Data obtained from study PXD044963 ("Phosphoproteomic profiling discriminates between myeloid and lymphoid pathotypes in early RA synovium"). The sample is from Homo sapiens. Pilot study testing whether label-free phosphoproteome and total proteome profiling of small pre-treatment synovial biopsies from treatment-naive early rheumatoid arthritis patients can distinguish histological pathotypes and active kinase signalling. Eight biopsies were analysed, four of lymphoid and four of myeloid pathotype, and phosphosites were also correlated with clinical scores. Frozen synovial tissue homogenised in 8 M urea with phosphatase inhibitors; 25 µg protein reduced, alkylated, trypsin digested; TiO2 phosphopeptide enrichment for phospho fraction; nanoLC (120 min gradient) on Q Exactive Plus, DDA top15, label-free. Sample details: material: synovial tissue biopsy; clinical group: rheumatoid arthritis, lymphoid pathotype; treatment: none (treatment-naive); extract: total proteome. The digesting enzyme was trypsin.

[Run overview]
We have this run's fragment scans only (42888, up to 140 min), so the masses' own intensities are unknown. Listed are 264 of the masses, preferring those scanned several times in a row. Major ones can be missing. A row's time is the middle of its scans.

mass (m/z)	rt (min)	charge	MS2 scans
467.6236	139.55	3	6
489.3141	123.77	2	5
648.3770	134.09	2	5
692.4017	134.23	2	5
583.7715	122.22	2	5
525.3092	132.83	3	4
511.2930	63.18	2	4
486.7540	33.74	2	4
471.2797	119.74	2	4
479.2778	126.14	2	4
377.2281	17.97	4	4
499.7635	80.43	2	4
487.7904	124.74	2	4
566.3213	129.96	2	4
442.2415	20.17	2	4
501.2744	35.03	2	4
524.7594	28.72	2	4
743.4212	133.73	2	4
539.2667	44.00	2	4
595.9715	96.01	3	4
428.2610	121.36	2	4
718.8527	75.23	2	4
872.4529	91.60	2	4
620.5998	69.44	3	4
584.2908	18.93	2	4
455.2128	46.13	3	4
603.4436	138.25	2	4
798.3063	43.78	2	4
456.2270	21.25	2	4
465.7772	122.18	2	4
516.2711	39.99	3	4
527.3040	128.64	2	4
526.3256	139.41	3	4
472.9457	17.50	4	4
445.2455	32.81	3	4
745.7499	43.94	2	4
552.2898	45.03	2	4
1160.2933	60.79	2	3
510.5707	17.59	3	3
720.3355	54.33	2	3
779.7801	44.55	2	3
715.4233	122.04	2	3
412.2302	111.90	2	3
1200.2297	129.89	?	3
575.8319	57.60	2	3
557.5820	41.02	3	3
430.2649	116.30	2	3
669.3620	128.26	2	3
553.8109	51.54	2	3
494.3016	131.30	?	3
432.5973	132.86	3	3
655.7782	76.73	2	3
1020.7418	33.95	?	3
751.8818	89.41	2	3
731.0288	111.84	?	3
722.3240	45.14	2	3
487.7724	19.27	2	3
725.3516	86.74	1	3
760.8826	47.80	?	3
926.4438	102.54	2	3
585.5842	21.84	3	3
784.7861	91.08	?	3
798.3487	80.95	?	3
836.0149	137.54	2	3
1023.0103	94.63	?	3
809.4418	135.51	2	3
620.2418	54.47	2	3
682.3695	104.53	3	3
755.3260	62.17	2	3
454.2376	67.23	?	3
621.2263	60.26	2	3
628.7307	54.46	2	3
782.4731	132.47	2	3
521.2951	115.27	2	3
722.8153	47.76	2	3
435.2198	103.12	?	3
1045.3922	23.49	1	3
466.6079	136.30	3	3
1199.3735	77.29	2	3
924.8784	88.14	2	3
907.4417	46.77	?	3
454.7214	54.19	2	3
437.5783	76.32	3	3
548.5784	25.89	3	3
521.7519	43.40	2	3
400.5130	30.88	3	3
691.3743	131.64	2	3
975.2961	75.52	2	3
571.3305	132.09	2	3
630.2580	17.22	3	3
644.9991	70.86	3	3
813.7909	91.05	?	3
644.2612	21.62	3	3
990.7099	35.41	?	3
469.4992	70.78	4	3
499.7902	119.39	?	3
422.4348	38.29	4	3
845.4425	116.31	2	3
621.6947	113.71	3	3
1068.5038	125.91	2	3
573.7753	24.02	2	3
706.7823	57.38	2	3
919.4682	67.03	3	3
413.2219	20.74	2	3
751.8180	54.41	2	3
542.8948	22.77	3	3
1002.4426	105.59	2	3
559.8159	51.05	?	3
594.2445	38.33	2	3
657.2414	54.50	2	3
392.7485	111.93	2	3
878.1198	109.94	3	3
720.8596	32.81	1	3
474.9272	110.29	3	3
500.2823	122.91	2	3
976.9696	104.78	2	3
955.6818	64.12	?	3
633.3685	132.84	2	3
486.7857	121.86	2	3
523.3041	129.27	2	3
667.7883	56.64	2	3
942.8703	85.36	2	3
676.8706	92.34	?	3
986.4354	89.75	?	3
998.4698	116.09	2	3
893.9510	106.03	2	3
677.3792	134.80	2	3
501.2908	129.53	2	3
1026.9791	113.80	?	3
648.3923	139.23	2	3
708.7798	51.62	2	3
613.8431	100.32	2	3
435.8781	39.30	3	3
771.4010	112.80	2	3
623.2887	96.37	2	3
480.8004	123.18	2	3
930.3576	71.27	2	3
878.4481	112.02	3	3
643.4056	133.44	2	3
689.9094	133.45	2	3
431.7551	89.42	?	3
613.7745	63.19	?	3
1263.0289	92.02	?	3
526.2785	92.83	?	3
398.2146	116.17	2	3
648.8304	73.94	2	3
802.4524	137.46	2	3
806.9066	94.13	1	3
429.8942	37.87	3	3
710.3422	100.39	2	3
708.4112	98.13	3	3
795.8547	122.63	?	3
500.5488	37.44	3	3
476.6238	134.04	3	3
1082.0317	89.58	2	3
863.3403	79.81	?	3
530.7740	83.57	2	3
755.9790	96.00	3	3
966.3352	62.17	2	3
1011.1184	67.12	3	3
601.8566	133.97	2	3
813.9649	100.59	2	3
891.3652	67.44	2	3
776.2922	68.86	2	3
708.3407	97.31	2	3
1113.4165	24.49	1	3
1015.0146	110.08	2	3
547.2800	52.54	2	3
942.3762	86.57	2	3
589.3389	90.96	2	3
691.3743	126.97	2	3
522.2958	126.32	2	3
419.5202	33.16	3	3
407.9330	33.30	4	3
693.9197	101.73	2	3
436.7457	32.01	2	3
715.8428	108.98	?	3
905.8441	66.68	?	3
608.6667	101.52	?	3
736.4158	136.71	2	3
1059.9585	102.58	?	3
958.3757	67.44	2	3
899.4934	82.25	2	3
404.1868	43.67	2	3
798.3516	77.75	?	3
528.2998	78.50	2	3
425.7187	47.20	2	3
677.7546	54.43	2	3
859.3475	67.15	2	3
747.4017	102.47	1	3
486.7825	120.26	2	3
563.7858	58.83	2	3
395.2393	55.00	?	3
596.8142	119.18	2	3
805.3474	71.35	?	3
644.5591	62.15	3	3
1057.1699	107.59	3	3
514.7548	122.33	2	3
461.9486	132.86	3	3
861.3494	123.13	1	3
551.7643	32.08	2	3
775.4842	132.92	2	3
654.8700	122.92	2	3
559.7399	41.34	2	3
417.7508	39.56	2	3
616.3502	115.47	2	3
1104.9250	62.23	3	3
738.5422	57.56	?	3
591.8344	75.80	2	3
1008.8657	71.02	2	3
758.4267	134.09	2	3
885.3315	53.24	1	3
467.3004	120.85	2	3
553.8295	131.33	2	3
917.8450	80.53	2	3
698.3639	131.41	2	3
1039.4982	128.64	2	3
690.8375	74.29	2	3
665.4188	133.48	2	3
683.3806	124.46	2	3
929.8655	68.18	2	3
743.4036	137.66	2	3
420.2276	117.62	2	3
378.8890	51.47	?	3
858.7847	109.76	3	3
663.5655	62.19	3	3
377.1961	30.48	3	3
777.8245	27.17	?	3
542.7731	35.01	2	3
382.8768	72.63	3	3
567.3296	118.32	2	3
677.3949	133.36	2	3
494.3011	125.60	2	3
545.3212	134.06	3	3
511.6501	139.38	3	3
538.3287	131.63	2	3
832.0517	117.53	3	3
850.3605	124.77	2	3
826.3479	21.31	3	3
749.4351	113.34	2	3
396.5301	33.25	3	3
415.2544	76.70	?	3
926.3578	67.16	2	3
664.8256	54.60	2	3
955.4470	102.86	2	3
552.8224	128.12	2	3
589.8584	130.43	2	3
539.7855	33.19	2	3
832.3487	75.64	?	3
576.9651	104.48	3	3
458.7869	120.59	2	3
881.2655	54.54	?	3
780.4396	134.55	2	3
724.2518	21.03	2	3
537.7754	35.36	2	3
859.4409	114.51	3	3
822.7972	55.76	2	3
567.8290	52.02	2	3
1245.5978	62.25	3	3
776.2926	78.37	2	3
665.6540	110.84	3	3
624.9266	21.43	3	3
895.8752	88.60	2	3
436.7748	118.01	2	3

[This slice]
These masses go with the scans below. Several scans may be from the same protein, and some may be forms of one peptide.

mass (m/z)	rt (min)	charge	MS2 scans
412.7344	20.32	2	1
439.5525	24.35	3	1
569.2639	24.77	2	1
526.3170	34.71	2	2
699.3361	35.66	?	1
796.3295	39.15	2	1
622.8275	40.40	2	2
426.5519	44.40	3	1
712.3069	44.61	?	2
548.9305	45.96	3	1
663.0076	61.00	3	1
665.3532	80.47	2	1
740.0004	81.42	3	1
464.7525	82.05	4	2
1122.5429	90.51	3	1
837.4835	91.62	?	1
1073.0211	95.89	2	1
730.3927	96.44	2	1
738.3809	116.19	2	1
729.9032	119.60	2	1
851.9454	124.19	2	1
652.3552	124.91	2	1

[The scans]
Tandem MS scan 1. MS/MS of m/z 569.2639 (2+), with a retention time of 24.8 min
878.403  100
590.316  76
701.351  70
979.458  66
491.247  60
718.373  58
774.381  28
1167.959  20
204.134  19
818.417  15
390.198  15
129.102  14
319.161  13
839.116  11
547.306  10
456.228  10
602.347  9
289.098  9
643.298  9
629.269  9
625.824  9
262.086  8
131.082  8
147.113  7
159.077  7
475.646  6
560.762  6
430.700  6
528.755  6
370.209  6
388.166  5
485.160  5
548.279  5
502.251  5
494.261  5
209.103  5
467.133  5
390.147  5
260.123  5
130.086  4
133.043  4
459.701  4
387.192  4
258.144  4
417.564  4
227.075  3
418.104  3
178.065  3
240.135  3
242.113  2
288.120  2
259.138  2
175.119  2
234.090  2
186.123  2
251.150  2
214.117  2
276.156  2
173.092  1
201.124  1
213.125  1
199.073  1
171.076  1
Fragment annotation: 878.40 y8, 590.32 y6, 701.35 y7-NH3, 979.46 y9, 491.25 y5, 718.37 y7, 204.13 y2, 390.20 y4, 129.10 y1-H2O, 319.16 y3, 289.10 int C(cam)Q, 629.27 b6-H2O, 262.09 int TC(cam), 131.08 a2, 147.11 y1, 159.08 b2, 430.70 y8-H2O^2, 388.17 int C(cam)QV, 390.15 int TC(cam)Q, 260.12 b3, 130.09 y1-NH3, 133.04 imm. C(cam), 242.11 b3-H2O, 288.12 int TAD, 234.09 int TC(cam)-CO, 186.12 y2-H2O, 173.09 int AT, 201.12 int VT
Candidate peptides:
#1 SATC(cam)QVTADGK, 0.99
From: Stabilin-1 (STAB1, Q9NY15)

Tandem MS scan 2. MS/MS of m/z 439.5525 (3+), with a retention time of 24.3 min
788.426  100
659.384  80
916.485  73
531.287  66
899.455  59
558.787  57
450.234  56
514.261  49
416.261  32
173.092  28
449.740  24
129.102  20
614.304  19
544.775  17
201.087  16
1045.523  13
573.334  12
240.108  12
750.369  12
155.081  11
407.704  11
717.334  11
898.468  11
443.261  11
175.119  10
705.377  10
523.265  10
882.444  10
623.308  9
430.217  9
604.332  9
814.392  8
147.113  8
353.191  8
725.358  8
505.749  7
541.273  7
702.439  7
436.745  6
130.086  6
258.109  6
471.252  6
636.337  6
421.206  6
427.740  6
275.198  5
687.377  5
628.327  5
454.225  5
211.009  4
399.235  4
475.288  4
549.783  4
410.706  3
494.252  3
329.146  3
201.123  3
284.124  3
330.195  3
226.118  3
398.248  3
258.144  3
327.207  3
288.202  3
Fragment annotation: 788.43 y6, 659.38 y5, 916.49 y7, 531.29 y4, 899.46 y7-NH3, 558.79 y9^2, 450.23 y7-NH3^2, 514.26 y4-NH3, 416.26 y3, 173.09 a2, 449.74 y7-H2O^2, 614.30 y10-H2O^2, 201.09 b2, 1045.52 y8, 898.47 y7-H2O, 175.12 y1, 523.27 y8^2, 623.31 y10^2, 258.11 int EQ, 399.24 y3-NH3, 549.78 y9-H2O^2, 329.15 int AEQ, 330.20 y5^2, 398.25 y3-H2O, 258.14 int EK, 288.20 y2
Candidate peptides:
#1 AEAEQEKDQLR, 0.99
From: Optineurin (OPTN, Q96CV9)

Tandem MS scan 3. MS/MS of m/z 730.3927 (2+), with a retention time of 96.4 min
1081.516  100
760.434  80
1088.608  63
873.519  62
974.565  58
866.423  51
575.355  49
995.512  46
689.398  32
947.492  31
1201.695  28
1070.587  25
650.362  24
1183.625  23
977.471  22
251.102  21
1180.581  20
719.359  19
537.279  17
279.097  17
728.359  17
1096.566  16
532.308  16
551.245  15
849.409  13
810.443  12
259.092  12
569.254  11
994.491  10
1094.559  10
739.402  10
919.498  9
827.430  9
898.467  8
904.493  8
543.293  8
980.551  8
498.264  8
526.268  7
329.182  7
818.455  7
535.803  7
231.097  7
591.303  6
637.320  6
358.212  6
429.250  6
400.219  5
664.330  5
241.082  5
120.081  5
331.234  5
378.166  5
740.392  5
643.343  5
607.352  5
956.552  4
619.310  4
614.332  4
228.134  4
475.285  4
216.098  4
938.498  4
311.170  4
Fragment annotation: 760.43 y7, 1088.61 y10, 873.52 y8, 974.57 y9, 575.36 y5, 689.40 y6, 1201.70 y11, 259.09 b2, 569.25 b5-H2O, 329.18 int LNT, 535.80 y10-H2O^2, 231.10 a2, 358.21 int PFL, 429.25 int PFLA, 400.22 int NTLA, 241.08 b2-H2O, 120.08 imm. F, 331.23 y3, 956.55 y9-H2O, 228.13 int LN, 216.10 int NT, 311.17 int LNT-H2O
Candidate peptides:
#1 Q(deam)ELNTLANPFLAK, 0.99
From: Alpha-hemoglobin-stabilizing protein (AHSP, Q9NZD4)

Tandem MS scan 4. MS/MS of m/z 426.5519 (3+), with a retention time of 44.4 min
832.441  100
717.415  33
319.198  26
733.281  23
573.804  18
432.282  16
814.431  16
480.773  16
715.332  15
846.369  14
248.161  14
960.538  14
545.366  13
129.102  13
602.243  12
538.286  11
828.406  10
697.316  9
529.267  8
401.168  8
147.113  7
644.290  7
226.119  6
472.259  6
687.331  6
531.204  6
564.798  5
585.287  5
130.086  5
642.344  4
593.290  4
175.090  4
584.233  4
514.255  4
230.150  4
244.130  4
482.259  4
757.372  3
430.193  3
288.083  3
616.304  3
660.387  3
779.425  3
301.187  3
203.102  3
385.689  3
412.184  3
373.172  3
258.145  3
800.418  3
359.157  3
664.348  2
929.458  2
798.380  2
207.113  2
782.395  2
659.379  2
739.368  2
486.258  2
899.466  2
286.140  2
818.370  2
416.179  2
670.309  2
Fragment annotation: 832.44 y8, 717.42 y7, 319.20 y3, 733.28 b7, 573.80 y11^2, 432.28 y4, 814.43 y8-H2O, 480.77 y9^2, 846.37 b8, 248.16 y2, 960.54 y9, 545.37 y5, 129.10 y1-H2O, 538.29 y10^2, 401.17 int DGDL, 147.11 y1, 472.26 y9-NH3^2, 564.80 y11-H2O^2, 130.09 y1-NH3, 175.09 a2, 230.15 y2-H2O, 244.13 int DK, 430.19 int ADKD, 288.08 int DGD, 660.39 y6, 301.19 y3-H2O, 359.16 int DKD, 286.14 int GDL, 818.37 a8, 416.18 int DKDG
Candidate peptides:
#1 MADKDGDLIATK, 0.99
From: Calumenin (CALU, O43852)

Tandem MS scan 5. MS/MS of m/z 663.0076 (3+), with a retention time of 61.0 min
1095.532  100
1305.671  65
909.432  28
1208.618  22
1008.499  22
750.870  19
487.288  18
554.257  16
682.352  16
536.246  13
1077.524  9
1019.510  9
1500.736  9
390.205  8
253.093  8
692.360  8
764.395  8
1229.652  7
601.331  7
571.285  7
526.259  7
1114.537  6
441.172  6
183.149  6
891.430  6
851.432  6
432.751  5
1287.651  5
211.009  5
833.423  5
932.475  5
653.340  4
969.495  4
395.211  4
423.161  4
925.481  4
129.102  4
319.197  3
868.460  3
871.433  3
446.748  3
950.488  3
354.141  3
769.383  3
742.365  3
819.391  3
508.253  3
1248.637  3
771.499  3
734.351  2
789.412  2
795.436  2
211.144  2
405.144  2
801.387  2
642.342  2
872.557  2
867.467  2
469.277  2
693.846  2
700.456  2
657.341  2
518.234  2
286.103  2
Fragment annotation: none
Candidate peptides: no confident match

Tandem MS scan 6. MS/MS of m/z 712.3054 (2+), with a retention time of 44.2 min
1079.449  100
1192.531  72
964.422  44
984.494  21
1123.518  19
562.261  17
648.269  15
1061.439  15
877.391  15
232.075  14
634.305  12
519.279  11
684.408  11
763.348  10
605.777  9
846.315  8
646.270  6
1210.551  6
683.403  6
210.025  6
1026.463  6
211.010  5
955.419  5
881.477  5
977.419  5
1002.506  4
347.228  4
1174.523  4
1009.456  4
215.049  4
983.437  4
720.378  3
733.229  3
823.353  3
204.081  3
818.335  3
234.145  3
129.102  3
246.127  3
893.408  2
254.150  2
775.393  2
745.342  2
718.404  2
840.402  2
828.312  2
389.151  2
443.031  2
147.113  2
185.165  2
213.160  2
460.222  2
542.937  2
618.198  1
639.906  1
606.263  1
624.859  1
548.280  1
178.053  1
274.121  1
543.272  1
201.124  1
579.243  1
Fragment annotation: 1079.45 y10, 1192.53 y11, 964.42 y9, 1061.44 y10-H2O, 877.39 y8, 232.08 b2, 634.31 y6, 519.28 y5, 763.35 y7, 347.23 y3, 1174.52 y11-H2O, 204.08 a2, 234.15 y2, 129.10 y1-H2O, 246.13 int C(cam)I-CO, 745.34 y7-H2O, 389.15 int C(cam)ID, 147.11 y1, 274.12 int C(cam)I, 201.12 int LS
Candidate peptides:
#1 AC(cam)IDSNEDGDLSK, 0.99
From: Tripeptidyl-peptidase 2 (TPP2, P29144)

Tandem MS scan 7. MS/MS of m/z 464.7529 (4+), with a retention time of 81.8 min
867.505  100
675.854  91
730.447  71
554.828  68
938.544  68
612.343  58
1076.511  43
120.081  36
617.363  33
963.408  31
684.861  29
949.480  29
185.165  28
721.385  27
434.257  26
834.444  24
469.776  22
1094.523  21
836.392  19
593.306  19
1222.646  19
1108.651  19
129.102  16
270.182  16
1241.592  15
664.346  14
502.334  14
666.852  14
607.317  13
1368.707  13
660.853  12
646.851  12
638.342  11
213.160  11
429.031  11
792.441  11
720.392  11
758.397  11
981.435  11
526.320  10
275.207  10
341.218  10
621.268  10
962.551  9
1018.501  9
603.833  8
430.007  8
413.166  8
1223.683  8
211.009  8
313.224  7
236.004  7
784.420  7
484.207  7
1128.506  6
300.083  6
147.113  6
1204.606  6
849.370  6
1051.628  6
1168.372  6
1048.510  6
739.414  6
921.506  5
Fragment annotation: 867.51 b8, 938.54 b9, 129.10 y1-H2O, 758.40 y15^2, 341.22 b3, 313.22 a3, 147.11 y1, 1051.63 b10, 921.51 b9-NH3
Candidate peptides:
#1 QIVLTQSPAIMSASPGQK, 0.75

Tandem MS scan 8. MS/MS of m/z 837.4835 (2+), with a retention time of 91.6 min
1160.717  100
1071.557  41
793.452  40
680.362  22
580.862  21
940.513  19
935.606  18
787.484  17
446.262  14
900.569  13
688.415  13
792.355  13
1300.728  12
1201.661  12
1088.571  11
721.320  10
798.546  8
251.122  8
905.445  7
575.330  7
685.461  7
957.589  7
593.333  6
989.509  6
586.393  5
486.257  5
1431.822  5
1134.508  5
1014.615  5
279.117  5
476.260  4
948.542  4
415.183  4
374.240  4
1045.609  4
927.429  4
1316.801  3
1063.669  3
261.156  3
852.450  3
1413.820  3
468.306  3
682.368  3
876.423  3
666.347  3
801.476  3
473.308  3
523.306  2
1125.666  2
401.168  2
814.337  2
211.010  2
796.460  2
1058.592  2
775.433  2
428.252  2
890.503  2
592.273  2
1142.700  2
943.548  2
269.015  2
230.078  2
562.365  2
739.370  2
Fragment annotation: 1160.72 y11, 1071.56 b10-NH3, 580.86 y11^2, 935.61 y9, 688.42 int PQHLVL, 1300.73 b12, 1201.66 b11, 1088.57 b10, 798.55 y8, 575.33 int PQHLV, 685.46 y7, 989.51 b9, 586.39 y6, 486.26 b9-H2O^2, 476.26 int PQHL, 415.18 b4, 374.24 y4, 1316.80 y13, 1063.67 y10, 261.16 y3, 1413.82 b13, 468.31 y9^2, 876.42 b8, 473.31 y5, 401.17 int EDGV, 739.37 b7
Candidate peptides:
#1 IEDGVPQHLVLVLGGK, 0.99
From: Collagen alpha-3(VI) chain (COL6A3, P12111)

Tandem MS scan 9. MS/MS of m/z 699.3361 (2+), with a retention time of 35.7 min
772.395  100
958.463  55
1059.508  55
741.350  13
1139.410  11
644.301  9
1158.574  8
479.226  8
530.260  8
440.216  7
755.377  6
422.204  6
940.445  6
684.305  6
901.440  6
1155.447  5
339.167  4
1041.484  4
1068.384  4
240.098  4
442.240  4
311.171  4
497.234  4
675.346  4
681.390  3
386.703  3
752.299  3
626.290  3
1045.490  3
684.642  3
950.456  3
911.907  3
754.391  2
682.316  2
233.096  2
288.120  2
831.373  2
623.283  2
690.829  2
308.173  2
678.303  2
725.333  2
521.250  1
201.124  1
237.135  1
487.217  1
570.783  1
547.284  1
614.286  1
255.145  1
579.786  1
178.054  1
Fragment annotation: 772.40 y6, 958.46 y8, 1059.51 y9, 1158.57 y10, 479.23 b5-H2O, 530.26 y9^2, 440.22 b4, 755.38 y6-NH3, 422.20 b4-H2O, 940.45 y8-H2O, 901.44 y7, 339.17 b3, 1041.48 y9-H2O, 240.10 b2, 311.17 a3, 497.23 b5, 675.35 y5, 386.70 y6^2, 626.29 b6, 754.39 y6-H2O, 288.12 int TGE, 690.83 precursor-NH3^2, 521.25 y9-H2O^2, 201.12 int VT, 570.78 y10-H2O^2, 547.28 y4, 579.79 y10^2
Candidate peptides:
#1 (pyro)-QQVTGEPQERDK, 0.99
From: Alpha-hemoglobin-stabilizing protein (AHSP, Q9NZD4)

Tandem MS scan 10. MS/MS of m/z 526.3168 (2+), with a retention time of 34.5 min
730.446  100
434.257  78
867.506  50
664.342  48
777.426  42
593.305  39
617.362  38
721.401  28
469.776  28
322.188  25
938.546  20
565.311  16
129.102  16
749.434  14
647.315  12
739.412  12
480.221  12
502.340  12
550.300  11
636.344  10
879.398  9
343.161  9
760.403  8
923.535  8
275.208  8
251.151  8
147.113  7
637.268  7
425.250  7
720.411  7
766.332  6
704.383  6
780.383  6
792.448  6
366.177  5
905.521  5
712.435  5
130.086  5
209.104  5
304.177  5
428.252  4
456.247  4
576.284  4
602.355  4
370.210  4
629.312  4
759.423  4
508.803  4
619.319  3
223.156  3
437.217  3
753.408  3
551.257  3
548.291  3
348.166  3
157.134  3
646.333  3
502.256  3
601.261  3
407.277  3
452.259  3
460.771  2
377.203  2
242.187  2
Fragment annotation: 777.43 b7, 469.78 y8^2, 938.55 y8, 129.10 y1-H2O, 749.43 a7, 502.34 y4, 550.30 b5, 760.40 b7-NH3, 275.21 y2, 147.11 y1, 366.18 b3, 905.52 b8, 130.09 y1-NH3, 759.42 b7-H2O, 437.22 b4, 348.17 b3-H2O
Candidate peptides:
#1 IN(deam)HALLNKK, 0.80
#2 IN(deam)HALNLKK, 0.10
The order of two neighbouring residues is in doubt.
From: Unconventional myosin-IXb (MYO9B, Q13459), if the peptide is right
Probable co-eluting peptide: LAHLLASAQK, charge 2, m/z 526.32; its peaks: 322.19 b3, 617.36 y6, 730.45 y7, 867.51 y8

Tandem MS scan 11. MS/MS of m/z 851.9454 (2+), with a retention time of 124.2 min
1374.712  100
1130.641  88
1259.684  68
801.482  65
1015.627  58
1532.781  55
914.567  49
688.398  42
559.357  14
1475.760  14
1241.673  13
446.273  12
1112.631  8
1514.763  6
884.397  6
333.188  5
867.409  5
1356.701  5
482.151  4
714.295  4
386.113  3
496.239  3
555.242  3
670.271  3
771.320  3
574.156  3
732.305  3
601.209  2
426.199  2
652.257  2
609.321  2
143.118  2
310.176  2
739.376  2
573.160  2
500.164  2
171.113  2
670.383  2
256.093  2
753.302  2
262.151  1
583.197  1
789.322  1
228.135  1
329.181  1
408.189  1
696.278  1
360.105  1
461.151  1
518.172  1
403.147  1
Fragment annotation: 1374.71 y12, 1130.64 y10, 1259.68 y11, 801.48 y7, 1532.78 y14, 914.57 y8, 688.40 y6, 559.36 y5, 1475.76 y13, 1241.67 y11-H2O, 446.27 y4, 1112.63 y10-H2O, 1514.76 y14-H2O, 884.40 b9-H2O, 333.19 y3, 1356.70 y12-H2O, 555.24 b6-H2O, 670.27 b7-H2O, 771.32 b8-H2O, 426.20 b5-H2O, 143.12 a2, 171.11 b2, 670.38 y6-H2O, 262.15 y2, 789.32 b8, 228.14 b3, 329.18 b4, 360.11 int DED, 461.15 int TDED, 403.15 int GTDE
Candidate peptides:
#1 GLGTDEDTLIEILASR, 0.99
From: Annexin A1 (ANXA1, P04083)

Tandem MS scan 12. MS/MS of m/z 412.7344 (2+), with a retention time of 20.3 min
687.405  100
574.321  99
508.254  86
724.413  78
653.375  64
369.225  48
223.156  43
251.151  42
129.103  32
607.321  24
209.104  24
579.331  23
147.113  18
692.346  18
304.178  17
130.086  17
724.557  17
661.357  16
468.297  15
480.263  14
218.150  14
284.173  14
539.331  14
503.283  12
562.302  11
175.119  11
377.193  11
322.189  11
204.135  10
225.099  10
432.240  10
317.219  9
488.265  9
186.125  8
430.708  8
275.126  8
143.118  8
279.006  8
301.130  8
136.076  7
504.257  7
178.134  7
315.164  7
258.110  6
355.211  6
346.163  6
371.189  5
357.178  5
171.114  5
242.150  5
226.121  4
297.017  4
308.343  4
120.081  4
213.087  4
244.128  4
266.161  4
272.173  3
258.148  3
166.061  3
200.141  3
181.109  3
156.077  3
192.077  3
Fragment annotation: 687.41 y7, 574.32 y6, 508.25 b5, 223.16 a2, 251.15 b2, 129.10 y1-H2O, 607.32 b6, 147.11 y1, 304.18 b3-H2O, 130.09 y1-NH3, 218.15 y2, 503.28 y5, 322.19 b3, 317.22 y3, 143.12 int VA-CO, 258.11 int AGE, 357.18 int AGEV, 171.11 int VA, 242.15 int LAG, 200.14 y2-H2O
Candidate peptides:
#1 HLAGEVAK, 0.99
From: 26S proteasome non-ATPase regulatory subunit 2 (PSMD2, Q13200)

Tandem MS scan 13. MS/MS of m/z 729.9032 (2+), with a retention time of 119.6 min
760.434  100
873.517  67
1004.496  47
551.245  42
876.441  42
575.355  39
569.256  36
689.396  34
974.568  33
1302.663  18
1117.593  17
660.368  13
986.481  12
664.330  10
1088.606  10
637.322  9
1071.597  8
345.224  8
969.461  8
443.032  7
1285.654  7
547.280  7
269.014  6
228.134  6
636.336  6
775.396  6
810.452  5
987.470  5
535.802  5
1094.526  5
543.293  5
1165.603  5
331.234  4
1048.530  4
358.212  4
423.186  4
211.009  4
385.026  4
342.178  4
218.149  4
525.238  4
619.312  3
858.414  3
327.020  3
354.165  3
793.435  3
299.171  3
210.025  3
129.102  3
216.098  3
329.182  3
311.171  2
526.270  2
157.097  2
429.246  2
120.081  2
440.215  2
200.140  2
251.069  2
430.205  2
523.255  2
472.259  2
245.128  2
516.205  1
Against scan 3, the neutral mass is about 0.98 Da lighter. The peaks in common include that scan's y3, y5, y6, y7, y8, y9 and y10.
Fragment annotation: 760.43 y7, 873.52 y8, 575.36 y5, 569.26 b5-NH3, 689.40 y6, 974.57 y9, 1088.61 y10, 228.13 int LN, 535.80 y10-H2O^2, 331.23 y3, 358.21 int PFL, 218.15 y2, 354.17 b3-NH3, 299.17 int LAN, 129.10 y1-H2O, 216.10 int NT, 329.18 int LNT, 311.17 int LNT-H2O, 429.25 int PFLA, 120.08 imm. F, 200.14 y2-H2O, 430.21 int ANPF, 245.13 int PF
Candidate peptides:
#1 QELNTLANPFLAK, 0.99
From: Alpha-hemoglobin-stabilizing protein (AHSP, Q9NZD4)

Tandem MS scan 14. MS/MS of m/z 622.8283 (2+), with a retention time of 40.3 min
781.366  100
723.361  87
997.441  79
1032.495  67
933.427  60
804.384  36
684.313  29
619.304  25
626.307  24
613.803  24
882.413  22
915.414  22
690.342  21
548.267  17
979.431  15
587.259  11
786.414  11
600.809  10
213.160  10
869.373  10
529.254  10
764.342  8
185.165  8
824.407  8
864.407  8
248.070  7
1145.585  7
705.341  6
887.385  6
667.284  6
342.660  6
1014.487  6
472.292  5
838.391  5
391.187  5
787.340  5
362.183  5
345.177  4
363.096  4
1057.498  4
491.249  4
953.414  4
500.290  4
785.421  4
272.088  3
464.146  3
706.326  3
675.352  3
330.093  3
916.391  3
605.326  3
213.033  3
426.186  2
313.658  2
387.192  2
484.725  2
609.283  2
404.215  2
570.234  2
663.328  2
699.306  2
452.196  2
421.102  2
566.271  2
Fragment annotation: 1032.50 y10, 933.43 y9, 804.38 y8, 619.30 y6, 915.41 y9-H2O, 690.34 y7, 548.27 y5, 213.16 b2, 185.17 a2, 824.41 b9-NH3, 1145.59 y11, 1014.49 y10-H2O, 491.25 y4, 387.19 y3-NH3, 404.22 y3
Candidate peptides:
#1 VLVQ(deam)NAAGSQEK, 0.99
From: Talin-1 (TLN1, Q9Y490)

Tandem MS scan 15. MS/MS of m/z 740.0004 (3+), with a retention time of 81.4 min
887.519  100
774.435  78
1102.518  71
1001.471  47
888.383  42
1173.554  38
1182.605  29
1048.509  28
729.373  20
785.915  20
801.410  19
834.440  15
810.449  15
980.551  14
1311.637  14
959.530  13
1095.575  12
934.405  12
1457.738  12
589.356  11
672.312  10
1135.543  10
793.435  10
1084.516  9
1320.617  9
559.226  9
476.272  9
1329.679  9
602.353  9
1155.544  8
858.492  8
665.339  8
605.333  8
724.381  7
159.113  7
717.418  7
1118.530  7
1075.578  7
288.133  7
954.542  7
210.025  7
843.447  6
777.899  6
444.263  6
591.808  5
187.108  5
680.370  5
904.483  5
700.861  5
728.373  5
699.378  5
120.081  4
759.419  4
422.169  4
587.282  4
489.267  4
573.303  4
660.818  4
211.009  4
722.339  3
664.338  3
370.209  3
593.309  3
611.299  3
Fragment annotation: none
Candidate peptides: no reliable match

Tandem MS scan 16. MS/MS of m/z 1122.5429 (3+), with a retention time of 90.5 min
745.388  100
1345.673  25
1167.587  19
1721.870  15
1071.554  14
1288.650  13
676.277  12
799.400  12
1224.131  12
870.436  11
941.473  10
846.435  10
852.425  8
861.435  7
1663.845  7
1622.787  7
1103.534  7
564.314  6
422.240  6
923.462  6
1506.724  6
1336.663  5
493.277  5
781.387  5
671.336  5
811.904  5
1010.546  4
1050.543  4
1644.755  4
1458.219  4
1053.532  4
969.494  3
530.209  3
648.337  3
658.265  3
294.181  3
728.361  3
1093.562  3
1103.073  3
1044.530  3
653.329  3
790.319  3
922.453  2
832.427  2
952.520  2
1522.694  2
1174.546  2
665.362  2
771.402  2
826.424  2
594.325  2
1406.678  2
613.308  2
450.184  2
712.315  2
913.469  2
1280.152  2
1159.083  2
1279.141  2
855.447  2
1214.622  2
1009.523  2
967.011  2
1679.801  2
Fragment annotation: 1345.67 b25^2, 1167.59 b22^2, 1721.87 b16, 1288.65 b24^2, 676.28 y6, 1224.13 b23^2, 852.43 b16-H2O^2, 861.44 b16^2, 1622.79 b15, 1336.66 b25-H2O^2, 811.90 b15^2, 1010.55 b9, 1644.76 y15, 1053.53 b20^2, 530.21 int PETSD, 658.27 y6-H2O, 1103.07 b21^2, 1044.53 b20-H2O^2, 790.32 y7, 450.18 y4, 1159.08 b22-NH3^2
Candidate peptides:
#1 KSPSDVK(cm)PLPSPDTDVPLSSVEIENPETSDQ, 0.20
#2 K(cm)SPSDVKPLPSPDTDVPLSSVEIENPETSDQ, 0.15
Localization is not certain.
From: Glycophorin-A (GYPA, P02724), if the peptide is right

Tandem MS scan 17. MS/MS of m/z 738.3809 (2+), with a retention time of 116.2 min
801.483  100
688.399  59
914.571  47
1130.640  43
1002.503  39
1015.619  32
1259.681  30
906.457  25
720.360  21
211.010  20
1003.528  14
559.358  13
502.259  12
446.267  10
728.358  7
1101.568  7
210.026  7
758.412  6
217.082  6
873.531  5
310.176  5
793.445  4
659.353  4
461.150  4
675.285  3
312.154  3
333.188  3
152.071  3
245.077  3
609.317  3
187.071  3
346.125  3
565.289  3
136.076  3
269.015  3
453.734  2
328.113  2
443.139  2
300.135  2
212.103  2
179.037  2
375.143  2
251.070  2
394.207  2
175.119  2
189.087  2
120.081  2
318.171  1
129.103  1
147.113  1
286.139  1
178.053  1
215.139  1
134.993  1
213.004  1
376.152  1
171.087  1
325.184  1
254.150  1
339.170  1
Compared with scan 11, this peptide measures about 227.13 Da lighter. The peaks in common include that scan's y3, y4, y5, y6, y7, y8, y10 and y11.
Fragment annotation: 801.48 y7, 688.40 y6, 914.57 y8, 1130.64 y10, 1015.62 y9, 1259.68 y11, 559.36 y5, 446.27 y4, 217.08 b2, 461.15 b4, 675.29 b6, 333.19 y3, 245.08 int DE, 346.13 b3, 328.11 b3-H2O, 443.14 b4-H2O, 175.12 y1, 189.09 a2, 215.14 int TL
Candidate peptides:
#1 TDEDTLIEILASR, 0.99
From: Annexin A1 (ANXA1, P04083)

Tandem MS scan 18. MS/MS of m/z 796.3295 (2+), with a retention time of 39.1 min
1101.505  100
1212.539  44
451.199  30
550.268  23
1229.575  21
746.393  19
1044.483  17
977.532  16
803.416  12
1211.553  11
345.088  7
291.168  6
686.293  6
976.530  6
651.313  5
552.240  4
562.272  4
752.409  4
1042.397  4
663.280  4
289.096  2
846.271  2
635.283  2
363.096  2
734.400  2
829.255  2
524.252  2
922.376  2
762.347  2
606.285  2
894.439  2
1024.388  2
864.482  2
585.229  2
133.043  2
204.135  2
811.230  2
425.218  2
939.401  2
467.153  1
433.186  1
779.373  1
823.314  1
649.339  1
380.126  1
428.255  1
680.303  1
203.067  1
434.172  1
Fragment annotation: 1101.51 y12, 1212.54 y13-NH3, 451.20 y4, 550.27 y5, 1229.58 y13, 746.39 y7, 1044.48 y11, 803.42 y8, 1211.55 y13-H2O, 345.09 b3-H2O, 291.17 y3, 686.29 y14-H2O^2, 1042.40 b11, 289.10 int C(cam)Q, 846.27 b9, 363.10 b3, 829.26 b9-NH3, 606.29 y13-H2O^2, 1024.39 b11-H2O, 133.04 imm. C(cam), 204.14 y2, 433.19 y4-H2O, 649.34 y6, 203.07 b2, 434.17 y4-NH3
Candidate peptides:
#1 DSC(cam)QGD(-h2o)SGGPVVC(cam)SGK, 0.60
#2 DSC(cam)QGDS(-h2o)GGPVVC(cam)SGK, 0.25
Localization is not certain.
From: Serine protease 1 (PRSS1, P00760, Bos taurus), a common contaminant

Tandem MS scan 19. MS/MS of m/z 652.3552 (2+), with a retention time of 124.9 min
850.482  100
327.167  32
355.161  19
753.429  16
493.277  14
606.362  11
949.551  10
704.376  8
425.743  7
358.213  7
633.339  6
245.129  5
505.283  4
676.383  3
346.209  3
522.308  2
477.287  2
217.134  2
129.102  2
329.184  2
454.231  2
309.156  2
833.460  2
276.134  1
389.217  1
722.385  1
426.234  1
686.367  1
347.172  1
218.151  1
Fragment annotation: 850.48 y7, 327.17 a4, 355.16 b4, 753.43 y6, 493.28 y4, 606.36 y5, 949.55 y8, 704.38 int PFIFQA, 425.74 y7^2, 358.21 int PFI, 633.34 int PFIFQ, 245.13 int PF, 505.28 int PFIF, 346.21 y3, 217.13 int PF-CO, 129.10 y1-H2O, 329.18 y3-NH3, 454.23 b5, 833.46 y7-NH3, 276.13 int FQ, 389.22 int IFQ, 426.23 a5, 347.17 int FQA, 218.15 y2
Candidate peptides:
#1 (pyro)-QSGVVPFIFQAK, 0.99
From: Collagen alpha-3(VI) chain (COL6A3, P12111)

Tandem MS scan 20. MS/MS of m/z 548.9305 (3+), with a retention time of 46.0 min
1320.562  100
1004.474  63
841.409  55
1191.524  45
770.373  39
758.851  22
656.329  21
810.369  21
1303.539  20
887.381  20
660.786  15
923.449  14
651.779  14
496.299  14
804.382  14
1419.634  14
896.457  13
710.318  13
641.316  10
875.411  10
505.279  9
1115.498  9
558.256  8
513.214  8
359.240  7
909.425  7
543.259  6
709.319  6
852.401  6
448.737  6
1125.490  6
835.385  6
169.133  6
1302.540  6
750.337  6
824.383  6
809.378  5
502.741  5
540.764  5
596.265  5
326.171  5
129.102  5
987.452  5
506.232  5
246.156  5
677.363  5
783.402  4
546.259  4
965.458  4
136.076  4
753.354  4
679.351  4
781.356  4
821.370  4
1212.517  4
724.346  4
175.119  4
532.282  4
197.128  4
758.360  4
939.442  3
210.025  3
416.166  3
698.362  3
Fragment annotation: none
Candidate peptides: no reliable match

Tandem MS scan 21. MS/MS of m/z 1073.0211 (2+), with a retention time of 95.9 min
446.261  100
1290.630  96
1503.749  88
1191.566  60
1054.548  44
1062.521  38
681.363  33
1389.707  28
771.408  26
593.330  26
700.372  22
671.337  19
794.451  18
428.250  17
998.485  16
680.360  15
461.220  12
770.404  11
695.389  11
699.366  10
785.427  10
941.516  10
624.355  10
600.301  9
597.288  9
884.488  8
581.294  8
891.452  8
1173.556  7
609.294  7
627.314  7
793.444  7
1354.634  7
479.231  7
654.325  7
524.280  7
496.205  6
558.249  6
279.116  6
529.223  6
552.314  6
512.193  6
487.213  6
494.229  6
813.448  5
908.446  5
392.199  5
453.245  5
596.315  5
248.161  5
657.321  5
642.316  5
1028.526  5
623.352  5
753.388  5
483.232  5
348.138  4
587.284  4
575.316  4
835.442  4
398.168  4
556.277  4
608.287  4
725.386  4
Fragment annotation: 1290.63 y12, 1503.75 y14, 1191.57 y11, 1062.52 y10, 1389.71 y13, 891.45 y8, 1173.56 y11-H2O, 529.22 b5, 512.19 b5-NH3, 642.32 b6, 587.28 y11-H2O^2
Candidate peptides:
#1 LGEDNINVVEGNE(-h2o)QFISASK, 0.15
#2 LGEDNINVVEGNEQFIS(-h2o)ASK, 0.10
#3 LGEDNINVVEGNEQFISAS(-h2o)K, 0.10
Localization is not certain.
From: Serine protease 1 (PRSS1, P00760, Bos taurus), a common contaminant, if the peptide is right

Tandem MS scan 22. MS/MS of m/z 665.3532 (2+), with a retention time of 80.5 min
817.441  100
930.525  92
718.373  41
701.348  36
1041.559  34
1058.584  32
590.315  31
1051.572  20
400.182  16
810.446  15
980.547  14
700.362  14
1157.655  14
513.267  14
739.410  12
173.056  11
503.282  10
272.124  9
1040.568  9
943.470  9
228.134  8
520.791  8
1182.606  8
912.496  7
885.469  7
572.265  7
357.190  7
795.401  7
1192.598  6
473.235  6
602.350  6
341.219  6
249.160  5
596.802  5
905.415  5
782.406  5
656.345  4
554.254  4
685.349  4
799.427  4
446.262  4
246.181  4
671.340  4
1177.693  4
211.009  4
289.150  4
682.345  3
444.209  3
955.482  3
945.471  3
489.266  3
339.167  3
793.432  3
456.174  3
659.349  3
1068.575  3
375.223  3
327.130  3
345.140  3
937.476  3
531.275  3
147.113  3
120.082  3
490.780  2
Fragment annotation: 817.44 y7, 930.53 y8, 1041.56 y9-NH3, 1058.58 y9, 400.18 b4, 513.27 b5, 272.12 b3, 1040.57 y9-H2O, 228.13 int NL, 520.79 y9-H2O^2, 656.35 precursor-H2O^2, 799.43 y7-H2O, 955.48 b9, 489.27 y4, 1068.58 b10, 375.22 y3, 937.48 b9-H2O, 147.11 y1
Candidate peptides:
#1 AEAQIAAK(cm)NLDK, 0.70
From: Aspartate aminotransferase, mitochondrial (GOT2, P00505), if the peptide is right

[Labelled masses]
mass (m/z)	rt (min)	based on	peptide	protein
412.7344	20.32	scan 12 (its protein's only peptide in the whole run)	HLAGEVAK	PSMD2 (rests on one peptide)
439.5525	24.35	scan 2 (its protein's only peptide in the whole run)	AEAEQEKDQLR	OPTN (rests on one peptide)
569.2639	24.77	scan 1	SATC(cam)QVTADGK	STAB1
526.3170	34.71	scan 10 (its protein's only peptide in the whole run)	IN(deam)HALLNKK (uncertain)	MYO9B, if the peptide is right (rests on one peptide)
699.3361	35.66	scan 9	(pyro)-QQVTGEPQERDK	AHSP
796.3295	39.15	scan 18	DSC(cam)QGD(-h2o)SGGPVVC(cam)SGK (site uncertain)	PRSS1 of Bos taurus, a contaminant
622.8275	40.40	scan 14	VLVQ(deam)NAAGSQEK	TLN1
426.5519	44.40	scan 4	MADKDGDLIATK	CALU
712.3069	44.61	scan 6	AC(cam)IDSNEDGDLSK	TPP2
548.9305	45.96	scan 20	unknown	-
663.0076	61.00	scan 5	unknown	-
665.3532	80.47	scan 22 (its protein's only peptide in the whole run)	AEAQIAAK(cm)NLDK (uncertain)	GOT2, if the peptide is right (rests on one peptide)
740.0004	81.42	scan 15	unknown	-
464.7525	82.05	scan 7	QIVLTQSPAIMSASPGQK (uncertain)	-
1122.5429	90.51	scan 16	KSPSDVK(cm)PLPSPDTDVPLSSVEIENPETSDQ (only a guess)	GYPA, if the peptide is right
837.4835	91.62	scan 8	IEDGVPQHLVLVLGGK	COL6A3
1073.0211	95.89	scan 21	LGEDNINVVEGNE(-h2o)QFISASK (only a guess)	PRSS1 of Bos taurus, a contaminant, if the peptide is right
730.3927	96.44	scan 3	Q(deam)ELNTLANPFLAK	AHSP
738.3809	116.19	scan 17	TDEDTLIEILASR	ANXA1
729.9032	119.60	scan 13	QELNTLANPFLAK	AHSP
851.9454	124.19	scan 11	GLGTDEDTLIEILASR	ANXA1
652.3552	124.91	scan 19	(pyro)-QSGVVPFIFQAK	COL6A3

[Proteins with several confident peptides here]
- Scans 3, 9 and 13: 2 peptides of Alpha-hemoglobin-stabilizing protein (AHSP, Q9NZD4). These scans cover residues 54-65 and 72-84 of its 102 residues.
- Scans 8 and 19: 2 peptides of Collagen alpha-3(VI) chain (COL6A3, P12111). These scans cover residues 965-976 and 1536-1551 of its 3177 residues.
- Scans 11 and 17: 2 peptides of Annexin A1 (ANXA1, P04083). These scans cover residues 129-144 of its 346 residues.